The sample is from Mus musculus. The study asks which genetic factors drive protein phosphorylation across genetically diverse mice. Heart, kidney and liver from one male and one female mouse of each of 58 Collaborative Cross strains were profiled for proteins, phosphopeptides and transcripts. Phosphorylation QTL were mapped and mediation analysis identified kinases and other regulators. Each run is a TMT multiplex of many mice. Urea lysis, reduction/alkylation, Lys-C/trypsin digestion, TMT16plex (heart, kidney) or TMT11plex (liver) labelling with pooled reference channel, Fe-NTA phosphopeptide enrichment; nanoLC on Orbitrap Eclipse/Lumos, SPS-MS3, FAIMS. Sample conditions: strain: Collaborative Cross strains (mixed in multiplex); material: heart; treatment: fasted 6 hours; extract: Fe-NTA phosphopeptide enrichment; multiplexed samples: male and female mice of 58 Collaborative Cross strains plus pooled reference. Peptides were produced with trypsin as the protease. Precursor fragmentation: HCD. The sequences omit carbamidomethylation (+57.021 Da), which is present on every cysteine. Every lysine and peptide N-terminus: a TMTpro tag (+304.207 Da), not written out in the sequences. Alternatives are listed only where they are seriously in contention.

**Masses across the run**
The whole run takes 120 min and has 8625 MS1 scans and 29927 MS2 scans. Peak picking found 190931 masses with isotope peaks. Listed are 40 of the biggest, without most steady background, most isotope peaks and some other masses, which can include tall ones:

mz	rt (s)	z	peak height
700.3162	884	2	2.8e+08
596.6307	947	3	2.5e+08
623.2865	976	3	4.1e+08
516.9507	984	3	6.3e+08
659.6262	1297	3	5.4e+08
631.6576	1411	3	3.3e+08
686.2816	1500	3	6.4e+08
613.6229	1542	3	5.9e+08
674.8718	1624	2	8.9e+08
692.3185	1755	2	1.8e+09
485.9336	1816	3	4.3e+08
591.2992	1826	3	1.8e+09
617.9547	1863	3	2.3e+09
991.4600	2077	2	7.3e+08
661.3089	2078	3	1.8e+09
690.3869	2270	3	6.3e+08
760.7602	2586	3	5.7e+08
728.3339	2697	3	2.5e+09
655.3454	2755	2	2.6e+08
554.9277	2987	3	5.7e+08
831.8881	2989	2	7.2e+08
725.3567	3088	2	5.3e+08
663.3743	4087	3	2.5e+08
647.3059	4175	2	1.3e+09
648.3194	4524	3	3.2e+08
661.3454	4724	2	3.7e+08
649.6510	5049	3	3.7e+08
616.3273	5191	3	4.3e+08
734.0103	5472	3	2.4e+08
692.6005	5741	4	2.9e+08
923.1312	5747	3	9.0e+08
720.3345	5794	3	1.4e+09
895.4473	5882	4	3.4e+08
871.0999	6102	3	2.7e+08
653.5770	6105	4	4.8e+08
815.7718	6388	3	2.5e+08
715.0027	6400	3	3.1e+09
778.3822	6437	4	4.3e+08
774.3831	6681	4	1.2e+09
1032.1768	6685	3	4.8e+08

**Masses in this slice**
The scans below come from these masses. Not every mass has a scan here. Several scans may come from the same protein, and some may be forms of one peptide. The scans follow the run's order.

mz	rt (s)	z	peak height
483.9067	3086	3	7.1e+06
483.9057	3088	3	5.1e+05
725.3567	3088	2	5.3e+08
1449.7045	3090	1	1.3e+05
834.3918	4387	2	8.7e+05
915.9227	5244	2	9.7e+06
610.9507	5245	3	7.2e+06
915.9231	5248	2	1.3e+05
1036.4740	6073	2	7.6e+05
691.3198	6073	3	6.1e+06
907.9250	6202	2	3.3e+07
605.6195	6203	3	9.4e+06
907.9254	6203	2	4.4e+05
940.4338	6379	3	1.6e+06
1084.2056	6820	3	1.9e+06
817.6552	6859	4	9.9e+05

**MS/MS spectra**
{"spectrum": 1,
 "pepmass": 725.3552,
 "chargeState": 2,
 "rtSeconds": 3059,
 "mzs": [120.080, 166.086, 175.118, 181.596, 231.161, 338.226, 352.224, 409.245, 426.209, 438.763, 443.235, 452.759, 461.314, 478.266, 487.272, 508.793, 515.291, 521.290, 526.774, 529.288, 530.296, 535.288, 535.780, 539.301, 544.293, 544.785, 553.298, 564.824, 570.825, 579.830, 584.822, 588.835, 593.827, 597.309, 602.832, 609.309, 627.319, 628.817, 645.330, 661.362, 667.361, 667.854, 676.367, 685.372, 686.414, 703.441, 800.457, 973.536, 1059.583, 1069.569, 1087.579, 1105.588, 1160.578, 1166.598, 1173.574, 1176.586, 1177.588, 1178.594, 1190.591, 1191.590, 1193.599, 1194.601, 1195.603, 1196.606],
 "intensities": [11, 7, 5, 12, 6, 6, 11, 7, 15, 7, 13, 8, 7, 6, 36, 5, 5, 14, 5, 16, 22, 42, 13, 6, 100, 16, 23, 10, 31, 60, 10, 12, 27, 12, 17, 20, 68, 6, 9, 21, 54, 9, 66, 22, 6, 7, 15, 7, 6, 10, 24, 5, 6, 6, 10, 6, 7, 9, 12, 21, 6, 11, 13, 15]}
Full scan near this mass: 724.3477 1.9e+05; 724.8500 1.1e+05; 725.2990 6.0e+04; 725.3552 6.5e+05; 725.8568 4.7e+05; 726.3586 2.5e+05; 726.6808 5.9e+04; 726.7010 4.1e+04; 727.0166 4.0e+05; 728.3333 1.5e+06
Peaks accounted for: 166.086: y1 +F | 461.314: b1 +R | 703.441: b3 +IE | 409.245: b5++ +GG | 452.759: b6++ +S | 686.414: b3-NH3 | 800.457: b5-NH3 | 973.536: b7-H3PO4 | 487.272: b7-H3PO4++ | 1087.579: b8-H3PO4 | 544.293: b8-H3PO4++ | 593.827: b9-H3PO4++ | 676.367: precursor-H3PO4++ | 120.080: F immonium
Sequence: RIEGGSS(ph)NVF
Estimated probability: 0.95
Alternative assignments: RIEGGS(ph)SNVF, probability 0.05
Positional isomers that this scan does not fully resolve.

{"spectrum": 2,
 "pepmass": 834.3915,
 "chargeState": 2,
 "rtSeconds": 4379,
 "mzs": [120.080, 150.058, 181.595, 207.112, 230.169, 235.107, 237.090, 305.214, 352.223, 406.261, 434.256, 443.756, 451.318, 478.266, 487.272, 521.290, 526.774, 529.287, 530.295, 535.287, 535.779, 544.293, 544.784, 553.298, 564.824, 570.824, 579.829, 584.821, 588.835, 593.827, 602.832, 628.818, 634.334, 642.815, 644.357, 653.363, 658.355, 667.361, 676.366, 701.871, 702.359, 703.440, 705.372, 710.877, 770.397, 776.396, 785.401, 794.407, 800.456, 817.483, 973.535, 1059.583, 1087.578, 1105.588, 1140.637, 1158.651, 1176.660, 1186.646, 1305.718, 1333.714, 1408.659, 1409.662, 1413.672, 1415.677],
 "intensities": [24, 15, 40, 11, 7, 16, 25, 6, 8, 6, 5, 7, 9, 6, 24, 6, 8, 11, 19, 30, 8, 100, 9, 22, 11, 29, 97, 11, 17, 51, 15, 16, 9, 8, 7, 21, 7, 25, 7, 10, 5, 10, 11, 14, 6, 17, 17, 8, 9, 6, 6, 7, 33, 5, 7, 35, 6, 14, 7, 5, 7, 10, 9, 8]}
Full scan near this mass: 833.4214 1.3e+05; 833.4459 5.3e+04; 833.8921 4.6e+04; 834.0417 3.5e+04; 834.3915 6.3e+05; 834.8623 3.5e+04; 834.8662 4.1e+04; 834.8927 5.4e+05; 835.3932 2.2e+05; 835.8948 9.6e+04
Peaks accounted for: 150.058: y1 +M | 237.090: y2 +S | 703.440: b3 +RIE | 817.483: b5 +GG | 642.815: b9++ | 800.456: b5-NH3 | 443.756: b6-H3PO4++ | 973.535: b7-H3PO4 | 487.272: b7-H3PO4++ | 1087.578: b8-H3PO4 | 544.293: b8-H3PO4++ | 1186.646: b9-H3PO4 | 593.827: b9-H3PO4++ | 1333.714: b10-H3PO4 | 1413.672: b10-H2O | 667.361: b10-H3PO4++ | 710.877: b11-H3PO4++ | 785.401: precursor-H3PO4++ | 120.080: F immonium | 305.214: cleaved tag
Sequence: RIEGGS(ph)SNVFSM
Estimated probability: 0.80
Alternative assignments: RIEGGSS(ph)NVFSM, probability 0.20
Positional isomers that this scan does not fully resolve.

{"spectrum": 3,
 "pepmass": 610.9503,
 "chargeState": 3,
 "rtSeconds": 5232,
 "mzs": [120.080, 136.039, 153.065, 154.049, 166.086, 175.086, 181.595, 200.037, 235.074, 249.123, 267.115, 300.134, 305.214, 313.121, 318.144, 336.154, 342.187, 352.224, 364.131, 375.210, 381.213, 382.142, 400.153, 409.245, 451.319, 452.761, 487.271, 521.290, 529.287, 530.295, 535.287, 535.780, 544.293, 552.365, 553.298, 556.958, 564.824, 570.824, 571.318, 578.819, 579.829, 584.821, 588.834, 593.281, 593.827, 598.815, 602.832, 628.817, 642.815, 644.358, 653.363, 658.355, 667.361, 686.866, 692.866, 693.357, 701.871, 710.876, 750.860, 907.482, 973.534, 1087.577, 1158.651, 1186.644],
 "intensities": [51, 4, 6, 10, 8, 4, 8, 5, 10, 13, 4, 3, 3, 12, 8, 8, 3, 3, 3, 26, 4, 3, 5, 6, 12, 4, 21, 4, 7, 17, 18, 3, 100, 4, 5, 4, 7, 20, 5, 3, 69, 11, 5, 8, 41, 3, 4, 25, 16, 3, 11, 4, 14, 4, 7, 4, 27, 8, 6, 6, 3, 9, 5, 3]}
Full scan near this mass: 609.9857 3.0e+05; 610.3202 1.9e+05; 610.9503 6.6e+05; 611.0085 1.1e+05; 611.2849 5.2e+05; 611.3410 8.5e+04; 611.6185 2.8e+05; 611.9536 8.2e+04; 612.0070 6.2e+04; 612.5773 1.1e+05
Relative to scan 1, this peptide measures about 381.13 Da heavier. Recurring here: that scan's b5++, b6++ and y1.
Peaks accounted for: 166.086: y1 +F | 313.121: y2 +M(ox) | 400.153: y3 +S | 352.224: b3++ +RIE | 409.245: b5++ +GG | 452.761: b6++ +S | 593.281: b8++ +S(ph)N | 642.815: b9++ +V | 249.123: y2-CH4SO | 336.154: y3-CH4SO | 382.142: y3-H2O | 973.534: b7-H3PO4 | 487.271: b7-H3PO4++ | 1087.577: b8-H3PO4 | 544.293: b8-H3PO4++ | 1186.644: b9-H3PO4 | 593.827: b9-H3PO4++ | 667.361: b10-H3PO4++ | 710.876: b11-H3PO4++ | 750.860: b11-H2O++ | 235.074: SM(ox) internal | 120.080: F immonium | 305.214: cleaved tag
Sequence: RIEGGSS(ph)NVFSM(ox)F
Estimated probability: 0.85
Alternative assignments: RIEGGS(ph)SNVFSM(ox)F, probability 0.10
Positional isomers that this scan does not fully resolve.

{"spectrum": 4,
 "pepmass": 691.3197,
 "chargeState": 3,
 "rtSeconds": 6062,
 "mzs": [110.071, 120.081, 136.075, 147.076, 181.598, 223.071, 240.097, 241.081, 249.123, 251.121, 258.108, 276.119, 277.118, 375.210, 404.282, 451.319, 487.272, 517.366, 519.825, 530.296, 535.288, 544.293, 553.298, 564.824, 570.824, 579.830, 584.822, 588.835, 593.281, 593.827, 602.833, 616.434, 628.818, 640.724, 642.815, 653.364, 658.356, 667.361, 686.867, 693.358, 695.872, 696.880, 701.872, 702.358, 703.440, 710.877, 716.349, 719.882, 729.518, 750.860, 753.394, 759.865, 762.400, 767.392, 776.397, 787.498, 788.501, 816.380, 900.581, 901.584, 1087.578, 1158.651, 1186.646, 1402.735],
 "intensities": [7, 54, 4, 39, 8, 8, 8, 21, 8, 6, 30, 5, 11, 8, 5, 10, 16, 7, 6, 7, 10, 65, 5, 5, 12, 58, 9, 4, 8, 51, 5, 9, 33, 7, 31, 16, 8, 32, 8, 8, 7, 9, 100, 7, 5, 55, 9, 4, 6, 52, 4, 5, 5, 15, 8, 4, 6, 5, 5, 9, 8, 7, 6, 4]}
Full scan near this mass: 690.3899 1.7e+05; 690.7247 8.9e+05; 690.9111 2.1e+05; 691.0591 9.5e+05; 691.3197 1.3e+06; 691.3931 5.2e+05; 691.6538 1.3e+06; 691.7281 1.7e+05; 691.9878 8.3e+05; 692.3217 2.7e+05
Peaks accounted for: 147.076: y1 +Q | 276.119: y2 +E | 703.440: b3 +RIE | 593.281: b8++ | 642.815: b9++ +V | 716.349: b10++ +F | 759.865: b11++ +S | 258.108: y2-H2O | 487.272: b7-H3PO4++ | 1087.578: b8-H3PO4 | 544.293: b8-H3PO4++ | 1186.646: b9-H3PO4 | 593.827: b9-H3PO4++ | 667.361: b10-H3PO4++ | 710.877: b11-H3PO4++ | 750.860: b11-H2O++ | 776.397: b12-H3PO4++ | 816.380: b12-H2O++ | 249.123: FE-CO internal | 277.118: FE internal | 120.081: F immonium
Sequence: RIEGGSS(ph)NVFSMFEQ
Estimated probability: 0.55
Alternative assignments: RIEGGS(ph)SNVFSMFEQ, probability 0.45
Positional isomers that this scan does not fully resolve.

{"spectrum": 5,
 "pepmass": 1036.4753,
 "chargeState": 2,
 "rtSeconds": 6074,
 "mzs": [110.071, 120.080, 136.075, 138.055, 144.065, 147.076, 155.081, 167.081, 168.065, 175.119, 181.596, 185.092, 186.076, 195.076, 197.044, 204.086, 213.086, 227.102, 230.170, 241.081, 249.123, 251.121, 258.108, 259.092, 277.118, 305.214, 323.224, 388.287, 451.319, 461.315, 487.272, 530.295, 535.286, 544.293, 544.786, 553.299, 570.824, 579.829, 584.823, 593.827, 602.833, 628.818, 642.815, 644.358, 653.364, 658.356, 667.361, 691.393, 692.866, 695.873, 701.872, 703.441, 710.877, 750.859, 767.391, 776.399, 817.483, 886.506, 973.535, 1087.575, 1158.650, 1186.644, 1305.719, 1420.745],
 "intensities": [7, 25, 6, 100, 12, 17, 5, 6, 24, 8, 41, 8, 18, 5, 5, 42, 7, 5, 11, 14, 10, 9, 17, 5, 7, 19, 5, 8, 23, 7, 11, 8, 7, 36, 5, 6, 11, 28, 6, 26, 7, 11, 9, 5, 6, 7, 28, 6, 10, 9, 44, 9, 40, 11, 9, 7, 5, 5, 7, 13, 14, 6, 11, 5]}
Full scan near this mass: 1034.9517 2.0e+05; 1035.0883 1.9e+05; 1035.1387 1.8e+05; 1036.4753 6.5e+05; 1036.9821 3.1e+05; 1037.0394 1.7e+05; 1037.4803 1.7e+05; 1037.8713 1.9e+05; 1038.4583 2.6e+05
Peaks accounted for: 147.076: y1 +Q | 461.315: b1 +R | 703.441: b3 +IE | 817.483: b5 +GG | 642.815: b9++ | 258.108: y2-H2O | 259.092: y2-NH3 | 886.506: b6-H3PO4 | 973.535: b7-H3PO4 | 487.272: b7-H3PO4++ | 1087.575: b8-H3PO4 | 544.293: b8-H3PO4++ | 1186.644: b9-H3PO4 | 593.827: b9-H3PO4++ | 667.361: b10-H3PO4++ | 1420.745: b11-H3PO4 | 710.877: b11-H3PO4++ | 750.859: b11-H2O++ | 776.399: b12-H3PO4++ | 120.080: F immonium | 305.214: cleaved tag
Sequence: RIEGGS(ph)SNVFSMFEQ
Estimated probability: 0.50
Alternative assignments: RIEGGSS(ph)NVFSMFEQ, probability 0.50
Positional isomers that this scan does not fully resolve.

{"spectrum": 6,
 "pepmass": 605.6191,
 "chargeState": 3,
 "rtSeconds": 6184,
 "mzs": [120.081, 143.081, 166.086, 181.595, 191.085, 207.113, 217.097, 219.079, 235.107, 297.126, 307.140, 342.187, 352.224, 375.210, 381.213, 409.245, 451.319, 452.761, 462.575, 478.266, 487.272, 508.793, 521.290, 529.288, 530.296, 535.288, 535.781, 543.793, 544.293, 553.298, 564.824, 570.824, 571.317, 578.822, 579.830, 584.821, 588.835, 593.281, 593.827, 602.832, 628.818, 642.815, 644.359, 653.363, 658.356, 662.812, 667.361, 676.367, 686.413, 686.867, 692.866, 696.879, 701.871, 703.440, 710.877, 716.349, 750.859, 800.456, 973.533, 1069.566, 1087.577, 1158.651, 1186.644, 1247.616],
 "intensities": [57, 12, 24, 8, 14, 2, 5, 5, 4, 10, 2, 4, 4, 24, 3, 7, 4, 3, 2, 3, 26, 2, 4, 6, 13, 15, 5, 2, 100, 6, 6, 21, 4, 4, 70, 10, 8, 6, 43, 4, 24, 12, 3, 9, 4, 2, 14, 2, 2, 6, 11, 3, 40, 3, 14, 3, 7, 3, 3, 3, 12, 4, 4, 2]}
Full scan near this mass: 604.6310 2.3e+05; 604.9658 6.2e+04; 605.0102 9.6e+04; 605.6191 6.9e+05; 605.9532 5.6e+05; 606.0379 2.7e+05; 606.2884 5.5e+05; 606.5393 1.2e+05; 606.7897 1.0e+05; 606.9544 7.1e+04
Relative to scan 3, this peptide measures about 15.99 Da lighter. Shared peaks include scan 3's b3++, b5++, b6++, b8++, b9++ and y1. Moved by the same mass: that scan's y2 to 297.126.
Peaks accounted for: 166.086: y1 +F | 297.126: y2 +M | 703.440: b3 +RIE | 352.224: b3++ | 409.245: b5++ +GG | 452.761: b6++ +S | 593.281: b8++ +S(ph)N | 642.815: b9++ +V | 716.349: b10++ +F | 686.413: b3-NH3 | 800.456: b5-NH3 | 973.533: b7-H3PO4 | 487.272: b7-H3PO4++ | 1087.577: b8-H3PO4 | 544.293: b8-H3PO4++ | 1186.644: b9-H3PO4 | 593.827: b9-H3PO4++ | 667.361: b10-H3PO4++ | 710.877: b11-H3PO4++ | 750.859: b11-H2O++ | 191.085: SM-CO internal | 207.113: FS-CO internal | 217.097: FS-H2O internal | 219.079: SM internal | 235.107: FS internal | 120.081: F immonium
Sequence: RIEGGSS(ph)NVFSMF
Estimated probability: 0.85
Alternative assignments: RIEGGS(ph)SNVFSMF, probability 0.15
Positional isomers that this scan does not fully resolve.

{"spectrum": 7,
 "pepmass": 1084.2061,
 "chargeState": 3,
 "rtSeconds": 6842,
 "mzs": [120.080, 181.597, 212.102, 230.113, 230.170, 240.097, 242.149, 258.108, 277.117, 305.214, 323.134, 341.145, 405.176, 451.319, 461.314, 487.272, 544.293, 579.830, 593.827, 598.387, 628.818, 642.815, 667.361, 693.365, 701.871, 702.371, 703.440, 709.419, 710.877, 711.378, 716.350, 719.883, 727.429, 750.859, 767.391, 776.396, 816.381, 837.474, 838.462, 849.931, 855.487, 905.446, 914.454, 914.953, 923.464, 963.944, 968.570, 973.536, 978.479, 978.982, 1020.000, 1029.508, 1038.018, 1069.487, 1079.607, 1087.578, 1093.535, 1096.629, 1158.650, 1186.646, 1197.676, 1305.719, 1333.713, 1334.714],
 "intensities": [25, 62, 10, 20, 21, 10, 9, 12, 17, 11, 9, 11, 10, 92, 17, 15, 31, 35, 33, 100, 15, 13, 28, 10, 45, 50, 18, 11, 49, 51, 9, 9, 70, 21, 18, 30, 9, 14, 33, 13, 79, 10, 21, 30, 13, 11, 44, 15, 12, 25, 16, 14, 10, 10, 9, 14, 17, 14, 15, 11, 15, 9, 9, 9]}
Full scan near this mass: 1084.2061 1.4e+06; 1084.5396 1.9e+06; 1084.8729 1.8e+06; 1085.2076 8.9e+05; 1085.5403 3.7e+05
Against scan 6, the neutral mass is about 1435.76 Da heavier. The peaks in common include that scan's b3, b9++ and b10++.
Peaks accounted for: 451.319: y1 +K | 598.387: y2 +F | 727.429: y3 +E | 855.487: y4 +Q | 968.570: y5 +I | 1096.629: y6 +Q | 1197.676: y7 +T | 461.314: b1 +R | 703.440: b3 +IE | 642.815: b9++ | 716.350: b10++ +F | 709.419: y3-H2O | 837.474: y4-H2O | 838.462: y4-NH3 | 1079.607: y6-NH3 | 973.536: b7-H3PO4 | 487.272: b7-H3PO4++ | 1087.578: b8-H3PO4 | 544.293: b8-H3PO4++ | 1186.646: b9-H3PO4 | 593.827: b9-H3PO4++ | 1333.713: b10-H3PO4 | 667.361: b10-H3PO4++ | 710.877: b11-H3PO4++ | 750.859: b11-H2O++ | 776.396: b12-H3PO4++ | 816.381: b12-H2O++ | 849.931: b13-H3PO4++ | 914.454: b14-H3PO4++ | 978.479: b15-H3PO4++ | 1069.487: b16-NH3++ | 212.102: QT-H2O internal | 230.113: QT internal | 240.097: EQ-H2O internal | 242.149: QI internal | 258.108: EQ internal | 277.117: FE internal | 405.176: FEQ internal | 120.080: F immonium | 305.214: cleaved tag | 711.378: b11-H3PO4++ isotope | 914.953: b14-H3PO4++ isotope | 978.982: b15-H3PO4++ isotope | 1334.714: b10-H3PO4 isotope
Sequence: RIEGGSS(ph)NVFSMFEQTQIQEFK
Estimated probability: 0.70
Alternative assignments: RIEGGS(ph)SNVFSMFEQTQIQEFK, probability 0.30
Positional isomers that this scan does not fully resolve.

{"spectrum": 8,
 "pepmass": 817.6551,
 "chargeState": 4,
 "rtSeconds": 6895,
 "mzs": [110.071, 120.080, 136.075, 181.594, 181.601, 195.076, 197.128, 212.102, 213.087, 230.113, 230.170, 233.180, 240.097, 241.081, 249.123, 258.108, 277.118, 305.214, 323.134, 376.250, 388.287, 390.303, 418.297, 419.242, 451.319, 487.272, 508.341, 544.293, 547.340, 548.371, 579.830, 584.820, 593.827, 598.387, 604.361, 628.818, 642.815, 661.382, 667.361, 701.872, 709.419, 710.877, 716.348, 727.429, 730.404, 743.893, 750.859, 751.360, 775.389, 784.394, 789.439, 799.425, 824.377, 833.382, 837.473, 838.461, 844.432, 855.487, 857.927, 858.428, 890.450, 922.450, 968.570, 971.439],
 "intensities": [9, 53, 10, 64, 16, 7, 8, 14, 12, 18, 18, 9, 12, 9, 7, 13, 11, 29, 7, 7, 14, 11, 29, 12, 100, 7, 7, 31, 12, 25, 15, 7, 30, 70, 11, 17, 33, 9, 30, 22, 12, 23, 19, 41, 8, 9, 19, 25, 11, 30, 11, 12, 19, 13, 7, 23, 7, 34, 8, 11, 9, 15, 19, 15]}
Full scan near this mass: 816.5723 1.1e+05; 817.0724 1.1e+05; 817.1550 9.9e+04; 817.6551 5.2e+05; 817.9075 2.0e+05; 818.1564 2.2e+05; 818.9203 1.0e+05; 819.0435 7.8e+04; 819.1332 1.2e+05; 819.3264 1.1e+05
Peaks accounted for: 451.319: y1 +K | 598.387: y2 +F | 727.429: y3 +E | 855.487: y4 +Q | 968.570: y5 +I | 642.815: b9++ | 716.348: b10++ +F | 833.382: b12++ +SM(ox) | 971.439: b14++ +FE | 709.419: y3-H2O | 837.473: y4-H2O | 838.461: y4-NH3 | 419.242: y4-H2O++ | 487.272: b7-H3PO4++ | 544.293: b8-H3PO4++ | 593.827: b9-H3PO4++ | 667.361: b10-H3PO4++ | 710.877: b11-H3PO4++ | 750.859: b11-H2O++ | 784.394: b12-H3PO4++ | 824.377: b12-H2O++ | 857.927: b13-H3PO4++ | 922.450: b14-H3PO4++ | 212.102: QT-H2O internal | 230.113: QT internal | 240.097: EQ-H2O internal | 249.123: FE-CO internal | 258.108: EQ internal | 277.118: FE internal | 120.080: F immonium | 305.214: cleaved tag | 751.360: b11-H2O++ isotope | 858.428: b13-H3PO4++ isotope
Sequence: RIEGGSS(ph)NVFSM(ox)FEQTQIQEFK with an M+1 precursor
Estimated probability: 0.55
Alternative assignments: RIEGGS(ph)SNVFSM(ox)FEQTQIQEFK with an M+1 precursor, probability 0.40
Positional isomers that this scan does not fully resolve.

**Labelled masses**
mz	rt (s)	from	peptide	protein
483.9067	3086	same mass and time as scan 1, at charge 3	RIEGGSS(ph)NVF (site uncertain)	Myl2
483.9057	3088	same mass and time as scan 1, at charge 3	RIEGGSS(ph)NVF (site uncertain)	Myl2
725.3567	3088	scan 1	RIEGGSS(ph)NVF (site uncertain)	Myl2
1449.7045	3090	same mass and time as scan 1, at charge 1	RIEGGSS(ph)NVF (site uncertain)	Myl2
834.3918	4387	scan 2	RIEGGS(ph)SNVFSM (site uncertain)	Myl2
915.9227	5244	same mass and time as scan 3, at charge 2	RIEGGSS(ph)NVFSM(ox)F (site uncertain)	Myl2
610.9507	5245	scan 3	RIEGGSS(ph)NVFSM(ox)F (site uncertain)	Myl2
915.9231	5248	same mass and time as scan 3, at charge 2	RIEGGSS(ph)NVFSM(ox)F (site uncertain)	Myl2
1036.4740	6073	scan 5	RIEGGS(ph)SNVFSMFEQ (site uncertain)	Myl2
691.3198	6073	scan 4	RIEGGSS(ph)NVFSMFEQ (site uncertain)	Myl2
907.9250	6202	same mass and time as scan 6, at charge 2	RIEGGSS(ph)NVFSMF (site uncertain)	Myl2
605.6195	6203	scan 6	RIEGGSS(ph)NVFSMF (site uncertain)	Myl2
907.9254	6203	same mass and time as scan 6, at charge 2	RIEGGSS(ph)NVFSMF (site uncertain)	Myl2
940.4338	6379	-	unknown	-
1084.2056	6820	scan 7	RIEGGSS(ph)NVFSMFEQTQIQEFK (site uncertain)	Myl2
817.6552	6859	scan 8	RIEGGSS(ph)NVFSM(ox)FEQTQIQEFK with an M+1 precursor (site uncertain)	Myl2

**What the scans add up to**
- Scans 1, 2, 3, 4, 5, 6, 7 and 8: 5 peptides of Myosin regulatory light chain 2, ventricular/cardiac muscle isoform (Myl2, P51667). These scans cover residues 9-30 of its 166 residues.